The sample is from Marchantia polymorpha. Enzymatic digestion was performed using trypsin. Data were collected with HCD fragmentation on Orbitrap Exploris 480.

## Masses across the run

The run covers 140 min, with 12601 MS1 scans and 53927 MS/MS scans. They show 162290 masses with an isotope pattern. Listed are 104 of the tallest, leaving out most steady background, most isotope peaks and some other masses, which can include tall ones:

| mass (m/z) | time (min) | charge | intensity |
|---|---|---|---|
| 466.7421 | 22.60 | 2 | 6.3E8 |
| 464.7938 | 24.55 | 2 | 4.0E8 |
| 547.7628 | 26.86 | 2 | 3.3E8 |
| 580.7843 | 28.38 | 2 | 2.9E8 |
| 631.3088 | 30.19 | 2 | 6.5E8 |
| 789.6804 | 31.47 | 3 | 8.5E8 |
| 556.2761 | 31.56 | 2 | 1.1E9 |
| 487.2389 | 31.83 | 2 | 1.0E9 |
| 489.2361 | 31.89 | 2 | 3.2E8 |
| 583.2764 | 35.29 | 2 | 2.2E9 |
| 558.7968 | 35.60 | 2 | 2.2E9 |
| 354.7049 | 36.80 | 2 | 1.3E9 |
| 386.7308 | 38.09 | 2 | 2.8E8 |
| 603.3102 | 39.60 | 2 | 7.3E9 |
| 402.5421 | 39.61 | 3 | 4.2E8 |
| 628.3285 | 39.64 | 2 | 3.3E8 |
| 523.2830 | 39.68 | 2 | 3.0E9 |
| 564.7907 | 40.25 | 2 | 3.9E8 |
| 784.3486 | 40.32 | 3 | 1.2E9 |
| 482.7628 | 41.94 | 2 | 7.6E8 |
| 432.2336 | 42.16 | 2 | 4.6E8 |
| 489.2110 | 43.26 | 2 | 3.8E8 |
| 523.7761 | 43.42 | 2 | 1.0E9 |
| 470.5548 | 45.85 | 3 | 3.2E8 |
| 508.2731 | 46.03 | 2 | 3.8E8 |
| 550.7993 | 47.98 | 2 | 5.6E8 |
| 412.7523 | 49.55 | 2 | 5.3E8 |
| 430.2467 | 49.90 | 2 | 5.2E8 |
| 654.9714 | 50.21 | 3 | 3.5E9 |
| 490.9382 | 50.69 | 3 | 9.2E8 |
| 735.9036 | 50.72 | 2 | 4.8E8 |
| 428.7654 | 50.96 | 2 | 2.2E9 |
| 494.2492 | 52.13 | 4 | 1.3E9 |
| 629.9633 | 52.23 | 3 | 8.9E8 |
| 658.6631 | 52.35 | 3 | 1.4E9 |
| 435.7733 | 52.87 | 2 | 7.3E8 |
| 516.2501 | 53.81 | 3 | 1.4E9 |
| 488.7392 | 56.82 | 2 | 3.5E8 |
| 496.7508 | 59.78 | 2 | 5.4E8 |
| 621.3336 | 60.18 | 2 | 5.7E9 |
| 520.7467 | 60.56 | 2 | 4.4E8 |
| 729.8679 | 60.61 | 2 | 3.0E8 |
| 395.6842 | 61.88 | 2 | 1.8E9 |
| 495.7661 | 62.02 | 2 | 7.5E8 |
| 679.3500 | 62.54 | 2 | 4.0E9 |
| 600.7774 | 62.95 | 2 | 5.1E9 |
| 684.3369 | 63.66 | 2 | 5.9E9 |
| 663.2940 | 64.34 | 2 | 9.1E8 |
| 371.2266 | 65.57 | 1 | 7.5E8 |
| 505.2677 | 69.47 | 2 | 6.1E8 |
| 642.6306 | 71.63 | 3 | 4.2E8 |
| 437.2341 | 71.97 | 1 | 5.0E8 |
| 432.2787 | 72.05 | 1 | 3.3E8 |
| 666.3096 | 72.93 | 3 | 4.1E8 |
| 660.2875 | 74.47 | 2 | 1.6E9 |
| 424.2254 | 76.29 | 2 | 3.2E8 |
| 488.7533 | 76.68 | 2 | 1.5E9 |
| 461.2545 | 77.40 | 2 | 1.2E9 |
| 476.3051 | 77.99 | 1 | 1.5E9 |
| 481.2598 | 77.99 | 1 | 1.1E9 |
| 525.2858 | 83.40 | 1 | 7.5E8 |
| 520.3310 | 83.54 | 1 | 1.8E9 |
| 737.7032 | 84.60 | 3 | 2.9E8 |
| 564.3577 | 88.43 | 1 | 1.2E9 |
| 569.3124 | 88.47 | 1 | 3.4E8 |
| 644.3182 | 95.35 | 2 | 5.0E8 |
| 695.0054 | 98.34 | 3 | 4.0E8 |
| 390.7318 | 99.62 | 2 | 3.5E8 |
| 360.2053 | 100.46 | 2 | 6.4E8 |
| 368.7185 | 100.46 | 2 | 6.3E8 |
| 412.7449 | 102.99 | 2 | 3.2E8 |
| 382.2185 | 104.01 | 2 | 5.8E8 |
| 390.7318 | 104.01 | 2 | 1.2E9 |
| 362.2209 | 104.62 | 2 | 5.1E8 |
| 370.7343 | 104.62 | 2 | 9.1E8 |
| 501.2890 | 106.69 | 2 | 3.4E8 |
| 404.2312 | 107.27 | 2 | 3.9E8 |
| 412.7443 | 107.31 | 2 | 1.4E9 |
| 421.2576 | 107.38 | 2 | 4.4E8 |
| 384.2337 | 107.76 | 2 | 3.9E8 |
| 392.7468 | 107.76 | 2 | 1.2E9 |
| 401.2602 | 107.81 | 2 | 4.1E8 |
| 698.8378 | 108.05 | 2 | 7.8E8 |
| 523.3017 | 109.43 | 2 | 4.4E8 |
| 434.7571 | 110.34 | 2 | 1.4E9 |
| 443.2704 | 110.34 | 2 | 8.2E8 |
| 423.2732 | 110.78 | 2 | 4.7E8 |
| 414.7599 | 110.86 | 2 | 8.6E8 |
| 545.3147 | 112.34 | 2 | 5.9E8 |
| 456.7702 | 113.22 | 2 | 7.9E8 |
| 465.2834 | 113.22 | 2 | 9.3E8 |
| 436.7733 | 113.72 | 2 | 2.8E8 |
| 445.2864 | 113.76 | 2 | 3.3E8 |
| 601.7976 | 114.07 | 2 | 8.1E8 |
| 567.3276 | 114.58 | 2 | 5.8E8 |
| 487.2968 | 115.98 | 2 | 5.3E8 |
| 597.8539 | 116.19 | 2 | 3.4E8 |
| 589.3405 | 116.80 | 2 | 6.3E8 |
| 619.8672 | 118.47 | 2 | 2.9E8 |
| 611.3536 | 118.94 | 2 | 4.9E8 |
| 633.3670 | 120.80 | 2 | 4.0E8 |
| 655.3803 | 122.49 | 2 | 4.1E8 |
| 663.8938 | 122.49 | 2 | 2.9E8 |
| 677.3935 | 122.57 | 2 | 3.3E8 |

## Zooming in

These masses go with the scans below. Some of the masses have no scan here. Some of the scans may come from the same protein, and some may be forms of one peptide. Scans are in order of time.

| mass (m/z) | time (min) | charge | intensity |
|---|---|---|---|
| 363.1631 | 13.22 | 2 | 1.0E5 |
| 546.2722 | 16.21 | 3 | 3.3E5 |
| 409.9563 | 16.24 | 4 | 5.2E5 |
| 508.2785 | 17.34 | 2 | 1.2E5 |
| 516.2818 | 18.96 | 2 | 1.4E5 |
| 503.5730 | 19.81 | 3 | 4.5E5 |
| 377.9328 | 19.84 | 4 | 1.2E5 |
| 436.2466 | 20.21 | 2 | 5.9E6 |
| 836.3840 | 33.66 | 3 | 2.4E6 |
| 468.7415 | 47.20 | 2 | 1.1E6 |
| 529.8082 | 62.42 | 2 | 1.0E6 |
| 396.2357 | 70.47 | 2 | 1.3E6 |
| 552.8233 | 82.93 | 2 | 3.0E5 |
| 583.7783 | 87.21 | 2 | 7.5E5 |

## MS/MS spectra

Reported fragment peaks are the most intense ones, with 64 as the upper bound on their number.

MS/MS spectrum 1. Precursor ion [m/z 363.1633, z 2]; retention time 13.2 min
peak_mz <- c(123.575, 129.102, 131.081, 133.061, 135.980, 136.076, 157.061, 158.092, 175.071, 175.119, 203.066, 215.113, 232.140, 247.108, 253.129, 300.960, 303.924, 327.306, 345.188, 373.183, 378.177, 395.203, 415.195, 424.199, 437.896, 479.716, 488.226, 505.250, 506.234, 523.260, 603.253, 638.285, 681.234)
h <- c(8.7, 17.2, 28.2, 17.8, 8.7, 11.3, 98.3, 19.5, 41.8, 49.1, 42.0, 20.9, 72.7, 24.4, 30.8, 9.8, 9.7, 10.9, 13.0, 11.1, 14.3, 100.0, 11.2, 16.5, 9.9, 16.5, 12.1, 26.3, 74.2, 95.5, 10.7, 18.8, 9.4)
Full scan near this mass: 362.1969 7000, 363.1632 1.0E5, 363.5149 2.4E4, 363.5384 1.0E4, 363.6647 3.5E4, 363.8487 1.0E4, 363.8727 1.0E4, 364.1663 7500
Interpretation: SDFGSGR (prob. 55%) / something else (prob. 45%)
Protein: Dipeptidylpeptidase IV N-terminal domain-containing protein (Mp_4g00210, A0AAF6B4S6), if the peptide is right
Matched peaks: y1 175.119; y2 232.140; y5 523.260; y6 638.285; b2 203.066; y1-17 158.092; y2-17 215.113; y5-18 505.250; y5-17 506.234; y5-18(2+) 253.129; a2 175.071

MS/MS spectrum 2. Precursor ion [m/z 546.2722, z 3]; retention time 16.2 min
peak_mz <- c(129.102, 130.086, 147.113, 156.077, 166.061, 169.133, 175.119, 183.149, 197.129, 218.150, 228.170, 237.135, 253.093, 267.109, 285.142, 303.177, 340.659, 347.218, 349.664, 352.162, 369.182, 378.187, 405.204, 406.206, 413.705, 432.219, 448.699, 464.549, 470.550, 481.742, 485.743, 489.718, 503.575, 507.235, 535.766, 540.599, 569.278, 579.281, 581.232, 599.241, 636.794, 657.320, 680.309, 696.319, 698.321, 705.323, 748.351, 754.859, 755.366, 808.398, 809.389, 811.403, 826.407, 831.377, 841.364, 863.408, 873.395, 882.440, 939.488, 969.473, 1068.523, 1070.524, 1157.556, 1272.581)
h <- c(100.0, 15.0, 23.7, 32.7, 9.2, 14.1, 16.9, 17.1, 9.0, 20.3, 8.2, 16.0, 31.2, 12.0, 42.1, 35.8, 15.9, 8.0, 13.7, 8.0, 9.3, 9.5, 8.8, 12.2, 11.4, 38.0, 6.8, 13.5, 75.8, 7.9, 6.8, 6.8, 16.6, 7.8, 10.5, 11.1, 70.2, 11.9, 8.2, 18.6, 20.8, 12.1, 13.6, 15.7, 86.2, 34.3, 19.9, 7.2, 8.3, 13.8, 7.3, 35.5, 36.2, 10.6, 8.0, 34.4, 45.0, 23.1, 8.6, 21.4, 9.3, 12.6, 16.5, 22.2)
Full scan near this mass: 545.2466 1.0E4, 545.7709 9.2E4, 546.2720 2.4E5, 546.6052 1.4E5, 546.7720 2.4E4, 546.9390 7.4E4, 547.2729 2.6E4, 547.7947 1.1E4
Interpretation: KVHDSTSAIEHEQR (prob. 99%)
Protein: NPH3 domain-containing protein (AXG93_1513s1120, A0A176WCD9)
Matched peaks: y1 175.119; y2 303.177; y3 432.219; y4 569.278; y4(2+) 285.142; y5 698.321; y5(2+) 349.664; y6 811.403; y6(2+) 406.206; y7 882.440; y8 969.473; y9 1070.524; y9(2+) 535.766; y10 1157.556; y10(2+) 579.281; y11 1272.581; y11(2+) 636.794; y12(2+) 705.323; y12(3+) 470.550; y13(2+) 754.859; y13(3+) 503.575; b2 228.170; b7 755.366; b7(2+) 378.187; b8 826.407; b8(2+) 413.705; b9 939.488; b10 1068.523; y5-18 680.309; y5-18(2+) 340.659; y12-18(2+) 696.319; b3-18 347.218; b7-18(2+) 369.182; b8-18 808.398; prec-17(3+) 540.599; VH internal 237.135; HD internal 253.093; EH internal 267.109; VHD internal 352.162

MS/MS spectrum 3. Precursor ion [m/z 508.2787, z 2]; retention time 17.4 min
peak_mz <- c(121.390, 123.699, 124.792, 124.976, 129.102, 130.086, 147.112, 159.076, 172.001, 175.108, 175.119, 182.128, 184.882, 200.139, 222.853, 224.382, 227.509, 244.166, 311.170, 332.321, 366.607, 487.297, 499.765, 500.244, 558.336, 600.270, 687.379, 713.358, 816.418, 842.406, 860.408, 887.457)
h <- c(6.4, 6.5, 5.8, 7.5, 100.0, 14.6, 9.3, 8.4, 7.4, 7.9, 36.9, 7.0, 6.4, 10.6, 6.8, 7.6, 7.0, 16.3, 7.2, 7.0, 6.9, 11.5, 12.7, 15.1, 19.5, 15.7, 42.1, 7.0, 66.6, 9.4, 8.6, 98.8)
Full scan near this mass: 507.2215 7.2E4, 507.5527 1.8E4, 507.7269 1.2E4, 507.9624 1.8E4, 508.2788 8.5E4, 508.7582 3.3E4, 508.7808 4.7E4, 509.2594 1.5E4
Interpretation: KAEEAALQR (prob. 99%)
Protein: non-specific serine/threonine protein kinase (AXG93_163s1430, A0A176VCD3)
Matched peaks: y1 175.119; y4 487.297; y5 558.336; y6 687.379; y7 816.418; y8 887.457; b2 200.139; b2-18 182.128; b3-18 311.170; prec-17(2+) 499.765

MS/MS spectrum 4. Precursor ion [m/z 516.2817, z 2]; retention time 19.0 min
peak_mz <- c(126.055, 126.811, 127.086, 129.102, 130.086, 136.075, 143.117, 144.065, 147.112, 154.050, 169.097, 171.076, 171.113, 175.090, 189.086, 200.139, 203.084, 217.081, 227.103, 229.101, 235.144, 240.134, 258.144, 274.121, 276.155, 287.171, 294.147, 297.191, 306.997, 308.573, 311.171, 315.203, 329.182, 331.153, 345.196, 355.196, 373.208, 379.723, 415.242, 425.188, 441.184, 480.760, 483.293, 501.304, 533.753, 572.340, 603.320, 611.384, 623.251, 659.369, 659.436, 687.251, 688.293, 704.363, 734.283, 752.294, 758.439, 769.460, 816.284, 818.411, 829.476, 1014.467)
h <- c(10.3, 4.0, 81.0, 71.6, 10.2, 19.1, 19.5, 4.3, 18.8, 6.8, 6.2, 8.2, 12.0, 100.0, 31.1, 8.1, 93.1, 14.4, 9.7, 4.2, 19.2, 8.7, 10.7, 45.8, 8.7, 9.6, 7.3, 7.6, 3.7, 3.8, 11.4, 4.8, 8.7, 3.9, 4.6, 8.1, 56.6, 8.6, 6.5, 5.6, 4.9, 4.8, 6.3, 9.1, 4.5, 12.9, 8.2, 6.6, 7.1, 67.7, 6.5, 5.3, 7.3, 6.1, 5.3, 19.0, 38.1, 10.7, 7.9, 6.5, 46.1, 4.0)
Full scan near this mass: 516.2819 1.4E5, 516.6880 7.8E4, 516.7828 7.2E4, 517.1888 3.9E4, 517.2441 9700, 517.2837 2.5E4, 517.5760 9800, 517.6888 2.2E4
Interpretation: AMAVSAKPEK (prob. 99%)
Protein: NPH3 domain-containing protein (AXG93_1513s1120, A0A176WCD9)
Matched peaks: y1 147.112; y2 276.155; y3 373.208; y4 501.304; y5 572.340; y6 659.369; y7 758.439; y7(2+) 379.723; y8 829.476; y8(2+) 415.242; y9(2+) 480.760; b2 203.084; b3 274.121; y1-18 129.102; y1-17 130.086; y2-18 258.144; y3-18 355.196; y4-18 483.293; a2 175.090; AV-28 internal 143.117; AV internal 171.113; AK internal 200.139; PE internal 227.103; SAK internal 287.171; AKP internal 297.191; AVSA internal 329.182

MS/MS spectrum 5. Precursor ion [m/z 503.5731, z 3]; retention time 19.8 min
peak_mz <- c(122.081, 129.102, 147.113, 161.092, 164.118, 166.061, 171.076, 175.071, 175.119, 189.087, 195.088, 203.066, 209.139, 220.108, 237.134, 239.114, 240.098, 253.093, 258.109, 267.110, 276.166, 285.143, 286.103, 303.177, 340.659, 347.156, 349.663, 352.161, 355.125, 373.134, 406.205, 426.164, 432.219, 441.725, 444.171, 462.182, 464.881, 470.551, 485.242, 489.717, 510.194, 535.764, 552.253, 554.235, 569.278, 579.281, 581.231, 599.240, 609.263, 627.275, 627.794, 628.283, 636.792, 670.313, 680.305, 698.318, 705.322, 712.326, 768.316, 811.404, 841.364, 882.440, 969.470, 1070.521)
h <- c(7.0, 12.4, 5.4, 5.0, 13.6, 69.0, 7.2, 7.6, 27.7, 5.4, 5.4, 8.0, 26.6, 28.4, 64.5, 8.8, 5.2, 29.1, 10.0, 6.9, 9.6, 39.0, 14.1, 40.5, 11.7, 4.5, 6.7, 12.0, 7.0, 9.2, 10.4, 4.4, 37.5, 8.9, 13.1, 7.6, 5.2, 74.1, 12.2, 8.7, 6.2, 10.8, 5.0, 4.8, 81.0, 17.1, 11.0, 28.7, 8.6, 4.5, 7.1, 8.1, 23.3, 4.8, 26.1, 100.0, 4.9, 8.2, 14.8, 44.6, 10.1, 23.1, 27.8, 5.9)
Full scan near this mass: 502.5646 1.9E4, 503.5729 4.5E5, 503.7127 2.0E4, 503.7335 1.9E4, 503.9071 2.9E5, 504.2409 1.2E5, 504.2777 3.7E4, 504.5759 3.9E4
Compared with scan 2, this peptide measures about 128.10 Da lighter. Recurring here: scan 2's y7, y8, y9, y9(2+), y10(2+), y11(2+), y12(2+) and y12(3+). Shifted by that mass: that scan's b7 to 627.275 (b6 here).
Interpretation: VHDSTSAIEHEQR (prob. 99%)
Protein: NPH3 domain-containing protein (AXG93_1513s1120, A0A176WCD9)
Matched peaks: y1 175.119; y2 303.177; y3 432.219; y4 569.278; y4(2+) 285.143; y7 882.440; y7(2+) 441.725; y8 969.470; y8(2+) 485.242; y9 1070.521; y9(2+) 535.764; y10(2+) 579.281; y11(2+) 636.792; y12(2+) 705.322; y12(3+) 470.551; b2 237.134; b3 352.161; b6 627.275; b8(2+) 406.205; y4-17 552.253; y11-18(2+) 627.794; y11-17(2+) 628.283; b6-18 609.263; b7-18 680.305; a2 209.139; ST-28 internal 161.092; ST-18 internal 171.076; DS-28 internal 175.071; ST internal 189.087; DS internal 203.066; EH-28 internal 239.114; EQ-18 internal 240.098; HD internal 253.093; EQ internal 258.109; EH internal 267.110; STSA internal 347.156

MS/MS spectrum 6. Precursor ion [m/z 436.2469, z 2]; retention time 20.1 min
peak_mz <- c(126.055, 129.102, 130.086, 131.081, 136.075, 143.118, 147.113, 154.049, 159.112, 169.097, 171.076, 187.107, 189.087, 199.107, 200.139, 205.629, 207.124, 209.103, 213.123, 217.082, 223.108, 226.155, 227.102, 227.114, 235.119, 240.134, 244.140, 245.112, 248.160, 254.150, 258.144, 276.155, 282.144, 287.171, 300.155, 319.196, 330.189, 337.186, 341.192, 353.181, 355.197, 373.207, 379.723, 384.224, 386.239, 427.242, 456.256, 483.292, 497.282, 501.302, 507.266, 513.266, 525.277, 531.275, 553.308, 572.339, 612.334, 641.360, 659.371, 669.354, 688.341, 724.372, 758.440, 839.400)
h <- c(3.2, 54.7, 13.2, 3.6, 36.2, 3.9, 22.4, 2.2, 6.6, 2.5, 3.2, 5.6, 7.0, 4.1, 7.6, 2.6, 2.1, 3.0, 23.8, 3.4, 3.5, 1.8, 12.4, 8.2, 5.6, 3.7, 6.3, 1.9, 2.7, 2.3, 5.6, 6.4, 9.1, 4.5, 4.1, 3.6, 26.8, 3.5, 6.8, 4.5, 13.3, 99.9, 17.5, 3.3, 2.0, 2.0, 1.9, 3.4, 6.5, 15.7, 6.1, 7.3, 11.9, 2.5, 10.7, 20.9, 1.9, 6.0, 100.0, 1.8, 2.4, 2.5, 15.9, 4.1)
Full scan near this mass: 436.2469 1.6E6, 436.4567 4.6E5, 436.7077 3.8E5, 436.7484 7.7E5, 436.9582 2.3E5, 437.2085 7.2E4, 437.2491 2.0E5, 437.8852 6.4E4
Relative to scan 4, this peptide measures about 160.07 Da lighter. Recurring here: that scan's y1, y2, y3, y4, y5, y6, y7 and y7(2+).
Interpretation: (ac)-AVSAKPEK (prob. 99%)
Protein: NPH3 domain-containing protein (AXG93_1513s1120, A0A176WCD9)
Matched peaks: y1 147.113; y2 276.155; y3 373.207; y4 501.302; y5 572.339; y6 659.371; y6(2+) 330.189; y7 758.440; y7(2+) 379.723; b2 213.123; b3 300.155; y1-18 129.102; y1-17 130.086; y2-18 258.144; y3-18 355.197; y4-18 483.292; y6-18 641.360; b3-18 282.144; b4-18 353.181; prec-18(2+) 427.242; VS-28 internal 159.112; VS-18 internal 169.097; VS internal 187.107; PE-28 internal 199.107; AK internal 200.139; KP internal 226.155; PE internal 227.102; SAK internal 287.171; SAKP internal 384.224; VSAK internal 386.239
Another precursor seems to contribute: SRPPSYSEDGNPHATK, 4+, precursor 436.46. Ions: b2 244.140; y2 248.160; y3 319.196; b3 341.192; y4 456.256; b5 525.277; y5 553.308; b6 688.341; y7 724.372; y8 839.400

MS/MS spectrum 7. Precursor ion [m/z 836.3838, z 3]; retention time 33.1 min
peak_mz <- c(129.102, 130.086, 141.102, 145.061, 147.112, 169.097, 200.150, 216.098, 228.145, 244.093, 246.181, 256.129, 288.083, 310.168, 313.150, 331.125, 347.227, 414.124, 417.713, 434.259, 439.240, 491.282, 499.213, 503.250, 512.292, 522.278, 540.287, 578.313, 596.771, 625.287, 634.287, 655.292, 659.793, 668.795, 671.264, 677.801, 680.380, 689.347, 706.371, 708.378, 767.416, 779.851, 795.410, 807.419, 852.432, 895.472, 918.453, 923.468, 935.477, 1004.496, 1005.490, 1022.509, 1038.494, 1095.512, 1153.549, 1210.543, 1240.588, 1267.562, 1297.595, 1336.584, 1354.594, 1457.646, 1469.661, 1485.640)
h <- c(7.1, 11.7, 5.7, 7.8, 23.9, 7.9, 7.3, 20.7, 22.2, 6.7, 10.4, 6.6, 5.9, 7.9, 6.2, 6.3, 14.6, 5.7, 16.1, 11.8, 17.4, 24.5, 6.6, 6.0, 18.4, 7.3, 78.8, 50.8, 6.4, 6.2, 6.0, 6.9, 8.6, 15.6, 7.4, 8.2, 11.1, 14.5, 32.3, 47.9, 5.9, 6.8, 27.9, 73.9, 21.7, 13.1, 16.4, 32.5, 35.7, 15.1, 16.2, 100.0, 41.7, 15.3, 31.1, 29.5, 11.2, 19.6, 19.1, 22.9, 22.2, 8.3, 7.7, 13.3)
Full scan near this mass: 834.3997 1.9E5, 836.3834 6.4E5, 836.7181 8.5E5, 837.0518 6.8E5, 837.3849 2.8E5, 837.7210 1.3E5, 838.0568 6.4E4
Interpretation: DESTIFFHRQADDGWWSIFK plus a sodium ion in place of a proton (+21.982 Da), site not determined (prob. 25%) / LTLFNWETEVM(ox)PQC(mmts)FNGSTVK with an M+1 precursor (prob. 10%) / something else (prob. 65%)
The evidence is split between these peptides.
Protein: Dipeptidylpeptidase IV N-terminal domain-containing protein (Mp_4g00210, A0AAF6B4S6), if the peptide is right
Matched peaks (first sequence): y1 147.112; y5 680.380; y7 923.468; y8 1038.494; y9 1153.549; b11 1354.594; b11(2+) 677.801; b12 1469.661; y1-18 129.102; y1-17 130.086; b11-18 1336.584; b11-18(2+) 668.795

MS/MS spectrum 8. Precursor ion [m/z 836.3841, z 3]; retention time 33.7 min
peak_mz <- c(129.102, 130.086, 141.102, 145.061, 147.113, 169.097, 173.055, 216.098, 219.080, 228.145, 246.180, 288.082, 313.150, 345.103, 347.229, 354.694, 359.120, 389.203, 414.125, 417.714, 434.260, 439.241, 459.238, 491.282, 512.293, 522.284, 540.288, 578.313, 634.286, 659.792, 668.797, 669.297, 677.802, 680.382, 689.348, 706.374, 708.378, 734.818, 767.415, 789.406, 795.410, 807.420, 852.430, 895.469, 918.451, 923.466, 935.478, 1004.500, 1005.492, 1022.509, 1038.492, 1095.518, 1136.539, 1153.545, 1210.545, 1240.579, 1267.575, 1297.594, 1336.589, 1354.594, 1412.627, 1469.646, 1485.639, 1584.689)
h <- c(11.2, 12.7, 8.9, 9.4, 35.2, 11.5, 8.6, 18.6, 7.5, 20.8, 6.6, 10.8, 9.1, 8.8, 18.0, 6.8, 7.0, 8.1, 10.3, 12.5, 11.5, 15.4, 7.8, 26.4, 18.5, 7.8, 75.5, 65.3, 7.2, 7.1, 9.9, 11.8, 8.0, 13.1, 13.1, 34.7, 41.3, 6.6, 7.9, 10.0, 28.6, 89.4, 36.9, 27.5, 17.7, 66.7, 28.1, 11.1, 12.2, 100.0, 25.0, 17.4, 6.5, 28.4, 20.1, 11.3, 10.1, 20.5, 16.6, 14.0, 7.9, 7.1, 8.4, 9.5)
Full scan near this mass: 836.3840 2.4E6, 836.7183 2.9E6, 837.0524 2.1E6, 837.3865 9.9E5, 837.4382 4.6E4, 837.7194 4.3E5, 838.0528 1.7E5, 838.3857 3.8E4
Interpretation: DESTIFFHRQADDGWWSIFK + a sodium ion in place of a proton (+21.982 Da) (site open) (prob. 35%) / something else (prob. 65%)
Protein: Dipeptidylpeptidase IV N-terminal domain-containing protein (Mp_4g00210, A0AAF6B4S6), if the peptide is right
Matched peaks: y1 147.113; y5 680.382; y7 923.466; y8 1038.492; y9 1153.545; b11 1354.594; b11(2+) 677.802; b12 1469.646; b13 1584.689; y1-18 129.102; y1-17 130.086; b11-18 1336.589; b11-18(2+) 668.797; b11-17(2+) 669.297; DDG internal 288.082; ADDG internal 359.120

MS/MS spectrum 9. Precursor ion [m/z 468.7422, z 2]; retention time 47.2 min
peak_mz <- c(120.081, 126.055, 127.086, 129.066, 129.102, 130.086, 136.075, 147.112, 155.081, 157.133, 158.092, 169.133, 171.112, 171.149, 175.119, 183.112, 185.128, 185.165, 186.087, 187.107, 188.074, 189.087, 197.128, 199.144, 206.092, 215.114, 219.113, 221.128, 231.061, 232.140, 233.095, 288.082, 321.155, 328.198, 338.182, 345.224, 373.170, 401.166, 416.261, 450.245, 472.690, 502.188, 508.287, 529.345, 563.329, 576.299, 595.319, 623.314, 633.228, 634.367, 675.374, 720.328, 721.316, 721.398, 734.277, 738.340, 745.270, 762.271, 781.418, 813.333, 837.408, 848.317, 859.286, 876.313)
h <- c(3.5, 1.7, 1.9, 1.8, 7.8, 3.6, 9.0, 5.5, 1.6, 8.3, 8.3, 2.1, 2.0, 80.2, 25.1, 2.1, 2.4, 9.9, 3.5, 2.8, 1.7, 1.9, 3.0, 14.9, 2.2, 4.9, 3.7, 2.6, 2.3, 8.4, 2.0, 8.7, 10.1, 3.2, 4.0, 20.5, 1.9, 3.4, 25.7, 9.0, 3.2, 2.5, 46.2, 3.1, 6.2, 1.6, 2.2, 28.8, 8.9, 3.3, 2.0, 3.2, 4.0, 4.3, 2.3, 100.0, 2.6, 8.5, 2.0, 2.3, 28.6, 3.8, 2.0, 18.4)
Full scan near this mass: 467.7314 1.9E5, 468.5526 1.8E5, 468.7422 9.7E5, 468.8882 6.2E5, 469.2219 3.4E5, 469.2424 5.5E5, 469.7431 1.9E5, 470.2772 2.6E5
Interpretation: VVDDGLYR (prob. 99%)
Protein: NPH3 domain-containing protein (AXG93_1513s1120, A0A176WCD9)
Matched peaks: y1 175.119; y2 338.182; y4 508.287; y5 623.314; y6 738.340; y7 837.408; b2 199.144; y1-17 158.092; y2-17 321.155; y6-18 720.328; y6-17 721.316; a2 171.149; GL internal 171.112; DD internal 231.061; DDG internal 288.082; DDGL internal 401.166; Imm-Y 136.075
Another precursor seems to contribute: MDRDDENLALGR, 3+, precursor 468.89. Ions: y2 232.140; y3 345.224; y4 416.261; y5 529.345; b5 633.228; b6 762.271; b7 876.313

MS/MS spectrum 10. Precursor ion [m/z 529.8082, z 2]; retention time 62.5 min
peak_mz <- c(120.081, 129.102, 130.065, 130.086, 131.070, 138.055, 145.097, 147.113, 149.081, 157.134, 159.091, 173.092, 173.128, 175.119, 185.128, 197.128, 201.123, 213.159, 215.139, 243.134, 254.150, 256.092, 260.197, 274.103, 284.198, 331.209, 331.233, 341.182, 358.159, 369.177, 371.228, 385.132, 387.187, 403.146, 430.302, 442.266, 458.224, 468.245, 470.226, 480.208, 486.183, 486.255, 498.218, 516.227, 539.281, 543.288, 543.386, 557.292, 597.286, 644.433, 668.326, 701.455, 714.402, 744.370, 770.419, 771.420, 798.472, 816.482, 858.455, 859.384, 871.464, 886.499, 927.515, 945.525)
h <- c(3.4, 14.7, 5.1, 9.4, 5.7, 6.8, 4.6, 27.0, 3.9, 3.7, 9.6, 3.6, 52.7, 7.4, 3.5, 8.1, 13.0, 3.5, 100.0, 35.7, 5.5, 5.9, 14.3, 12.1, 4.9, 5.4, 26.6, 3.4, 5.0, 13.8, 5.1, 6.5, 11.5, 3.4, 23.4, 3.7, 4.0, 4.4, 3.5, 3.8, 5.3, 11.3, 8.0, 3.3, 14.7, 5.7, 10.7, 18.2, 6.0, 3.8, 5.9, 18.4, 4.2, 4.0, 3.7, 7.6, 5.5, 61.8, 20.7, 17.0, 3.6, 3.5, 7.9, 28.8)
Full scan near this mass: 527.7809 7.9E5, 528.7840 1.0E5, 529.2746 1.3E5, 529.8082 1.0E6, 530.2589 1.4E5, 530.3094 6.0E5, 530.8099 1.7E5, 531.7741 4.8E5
Interpretation: LEDGTIVAIK (prob. 99%)
Protein: non-specific serine/threonine protein kinase (AXG93_163s1430, A0A176VCD3)
Matched peaks: y1 147.113; y2 260.197; y3 331.233; y4 430.302; y5 543.386; y6 644.433; y7 701.455; y8 816.482; y9 945.525; b2 243.134; b3 358.159; b5 516.227; y1-18 129.102; y1-17 130.086; y8-18 798.472; y9-18 927.515; b5-18 498.218; a2 215.139; AI-28 internal 157.134; AI internal 185.128; IV internal 213.159; DGT-18 internal 256.092; DGT internal 274.103; IVA internal 284.198; GTIV internal 371.228; DGTI internal 387.187; EDGT internal 403.146
Another precursor seems to contribute: WTNLPDGVR, 2+, precursor 529.27. Ions: y1 175.119; y3 331.209; y5 543.288; y7 770.419; y8 871.464

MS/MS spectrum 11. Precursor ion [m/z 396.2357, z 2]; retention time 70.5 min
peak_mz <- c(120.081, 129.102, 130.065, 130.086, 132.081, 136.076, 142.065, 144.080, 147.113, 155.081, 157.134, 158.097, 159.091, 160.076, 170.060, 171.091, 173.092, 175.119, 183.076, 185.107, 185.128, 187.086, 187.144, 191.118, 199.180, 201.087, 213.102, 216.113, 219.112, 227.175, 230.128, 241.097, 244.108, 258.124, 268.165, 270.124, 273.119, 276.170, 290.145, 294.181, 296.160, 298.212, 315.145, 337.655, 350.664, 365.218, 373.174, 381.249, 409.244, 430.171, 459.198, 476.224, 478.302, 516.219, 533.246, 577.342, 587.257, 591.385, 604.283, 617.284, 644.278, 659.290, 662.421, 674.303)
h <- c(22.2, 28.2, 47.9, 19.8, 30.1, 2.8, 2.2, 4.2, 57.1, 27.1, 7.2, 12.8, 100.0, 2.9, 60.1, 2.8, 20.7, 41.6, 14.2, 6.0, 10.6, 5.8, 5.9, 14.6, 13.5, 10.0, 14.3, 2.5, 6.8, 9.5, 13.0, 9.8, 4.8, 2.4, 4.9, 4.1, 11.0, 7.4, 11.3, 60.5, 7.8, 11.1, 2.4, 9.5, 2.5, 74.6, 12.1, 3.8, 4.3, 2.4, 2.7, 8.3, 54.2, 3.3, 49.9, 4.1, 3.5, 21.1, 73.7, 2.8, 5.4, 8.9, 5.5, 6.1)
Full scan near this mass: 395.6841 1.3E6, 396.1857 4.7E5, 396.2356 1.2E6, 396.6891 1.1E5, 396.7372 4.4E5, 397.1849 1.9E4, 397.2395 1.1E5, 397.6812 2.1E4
Interpretation: EALLAFK (prob. 99%)
Protein: non-specific serine/threonine protein kinase (AXG93_163s1430, A0A176VCD3)
Matched peaks: y1 147.113; y2 294.181; y3 365.218; y4 478.302; y5 591.385; y6 662.421; b2 201.087; y1-18 129.102; y1-17 130.086; y2-18 276.170; b2-18 183.076; b3-18 296.160; b4-18 409.244; a2 173.092; ALL internal 298.212; Imm-F 120.081

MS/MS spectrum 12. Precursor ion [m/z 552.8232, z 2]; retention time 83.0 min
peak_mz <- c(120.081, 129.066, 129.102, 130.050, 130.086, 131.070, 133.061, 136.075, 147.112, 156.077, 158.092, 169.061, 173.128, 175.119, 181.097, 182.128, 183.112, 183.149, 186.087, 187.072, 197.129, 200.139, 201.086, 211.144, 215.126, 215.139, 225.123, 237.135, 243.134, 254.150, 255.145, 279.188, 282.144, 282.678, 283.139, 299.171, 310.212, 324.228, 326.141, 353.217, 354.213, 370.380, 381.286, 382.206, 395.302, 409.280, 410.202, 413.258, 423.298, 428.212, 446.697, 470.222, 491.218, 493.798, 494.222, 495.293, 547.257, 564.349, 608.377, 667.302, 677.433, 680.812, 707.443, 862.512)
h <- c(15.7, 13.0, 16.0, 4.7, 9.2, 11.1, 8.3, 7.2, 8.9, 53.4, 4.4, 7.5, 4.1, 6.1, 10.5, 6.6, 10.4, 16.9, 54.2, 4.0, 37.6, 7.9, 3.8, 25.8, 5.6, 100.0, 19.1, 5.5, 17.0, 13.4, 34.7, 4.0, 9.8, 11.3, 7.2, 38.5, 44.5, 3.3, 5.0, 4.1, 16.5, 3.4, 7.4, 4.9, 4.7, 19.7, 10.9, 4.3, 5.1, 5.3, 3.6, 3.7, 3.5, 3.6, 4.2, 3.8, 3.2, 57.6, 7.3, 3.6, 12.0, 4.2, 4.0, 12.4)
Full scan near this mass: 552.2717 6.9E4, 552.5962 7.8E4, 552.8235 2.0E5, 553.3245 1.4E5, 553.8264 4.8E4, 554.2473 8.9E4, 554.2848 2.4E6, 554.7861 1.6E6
Interpretation: EIGQLPIVVH (prob. 99%)
Protein: non-specific serine/threonine protein kinase (AXG93_163s1430, A0A176VCD3)
Matched peaks: y1 156.077; y2 255.145; y3 354.213; y5 564.349; y5(2+) 282.678; y6 677.433; y8 862.512; b2 243.134; b4 428.212; y2-18 237.135; b2-18 225.123; b3-18 282.144; b4-18 410.202; a2 215.139; GQ-28 internal 158.092; LP-28 internal 183.149; GQ internal 186.087; LP internal 211.144; IGQ internal 299.171; PIV internal 310.212; LPI internal 324.228; PIVV internal 409.280; LPIV internal 423.298

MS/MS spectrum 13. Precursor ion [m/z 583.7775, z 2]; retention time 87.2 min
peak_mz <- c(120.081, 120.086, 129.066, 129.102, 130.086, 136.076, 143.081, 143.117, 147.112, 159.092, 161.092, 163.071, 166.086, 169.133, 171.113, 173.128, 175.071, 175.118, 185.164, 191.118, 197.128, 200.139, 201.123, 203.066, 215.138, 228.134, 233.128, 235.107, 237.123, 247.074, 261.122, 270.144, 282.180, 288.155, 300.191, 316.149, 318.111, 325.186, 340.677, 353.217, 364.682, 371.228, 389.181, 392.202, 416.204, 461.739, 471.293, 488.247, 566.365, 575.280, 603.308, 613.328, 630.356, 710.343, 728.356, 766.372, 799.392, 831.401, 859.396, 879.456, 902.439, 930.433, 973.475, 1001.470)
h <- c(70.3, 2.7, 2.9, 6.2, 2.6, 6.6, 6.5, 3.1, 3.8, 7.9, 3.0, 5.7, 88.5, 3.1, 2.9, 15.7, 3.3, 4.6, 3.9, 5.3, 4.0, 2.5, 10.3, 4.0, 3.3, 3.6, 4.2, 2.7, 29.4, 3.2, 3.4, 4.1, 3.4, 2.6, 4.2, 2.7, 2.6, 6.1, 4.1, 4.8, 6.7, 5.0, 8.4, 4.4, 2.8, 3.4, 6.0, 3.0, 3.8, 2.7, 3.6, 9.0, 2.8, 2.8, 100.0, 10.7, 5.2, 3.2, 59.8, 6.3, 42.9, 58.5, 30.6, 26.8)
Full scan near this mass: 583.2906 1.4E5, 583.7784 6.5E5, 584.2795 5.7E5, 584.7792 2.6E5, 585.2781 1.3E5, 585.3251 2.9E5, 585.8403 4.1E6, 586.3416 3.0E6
Interpretation: unidentified

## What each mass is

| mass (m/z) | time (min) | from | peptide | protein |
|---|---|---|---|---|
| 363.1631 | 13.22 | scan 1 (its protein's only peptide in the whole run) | SDFGSGR (uncertain) | Dipeptidylpeptidase IV N-terminal domain-containing protein (A0AAF6B4S6), if the peptide is right (rests on one peptide) |
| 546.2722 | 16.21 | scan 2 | KVHDSTSAIEHEQR | NPH3 domain-containing protein (A0A176WCD9) |
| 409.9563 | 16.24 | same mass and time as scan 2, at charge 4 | KVHDSTSAIEHEQR | NPH3 domain-containing protein (A0A176WCD9) |
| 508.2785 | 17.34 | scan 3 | KAEEAALQR | non-specific serine/threonine protein kinase (A0A176VCD3) |
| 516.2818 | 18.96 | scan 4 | AMAVSAKPEK | NPH3 domain-containing protein (A0A176WCD9) |
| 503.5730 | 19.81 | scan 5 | VHDSTSAIEHEQR | NPH3 domain-containing protein (A0A176WCD9) |
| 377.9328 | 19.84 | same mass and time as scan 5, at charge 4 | VHDSTSAIEHEQR | NPH3 domain-containing protein (A0A176WCD9) |
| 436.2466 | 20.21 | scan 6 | (ac)-AVSAKPEK | NPH3 domain-containing protein (A0A176WCD9) |
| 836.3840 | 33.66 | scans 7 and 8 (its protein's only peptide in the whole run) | DESTIFFHRQADDGWWSIFK + a sodium ion in place of a proton (+21.982 Da) (site open) (only a guess) | Dipeptidylpeptidase IV N-terminal domain-containing protein (A0AAF6B4S6), if the peptide is right (rests on one peptide) |
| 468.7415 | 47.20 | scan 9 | VVDDGLYR | NPH3 domain-containing protein (A0A176WCD9) |
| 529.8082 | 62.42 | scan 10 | LEDGTIVAIK | non-specific serine/threonine protein kinase (A0A176VCD3) |
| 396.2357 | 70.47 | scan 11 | EALLAFK | non-specific serine/threonine protein kinase (A0A176VCD3) |
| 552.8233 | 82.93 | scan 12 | EIGQLPIVVH | non-specific serine/threonine protein kinase (A0A176VCD3) |
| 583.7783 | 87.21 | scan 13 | unlabelled | - |

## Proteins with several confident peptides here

- Scans 2, 4, 5, 6 and 9: 5 peptides of NPH3 domain-containing protein (AXG93_1513s1120, A0A176WCD9). These scans cover residues 52-61, 386-399 and 549-556 of its 743 residues.
- Scans 3, 10, 11 and 12: 4 peptides of non-specific serine/threonine protein kinase (AXG93_163s1430, A0A176VCD3). These scans cover residues 40-46, 204-213 and 599-617 of its 925 residues.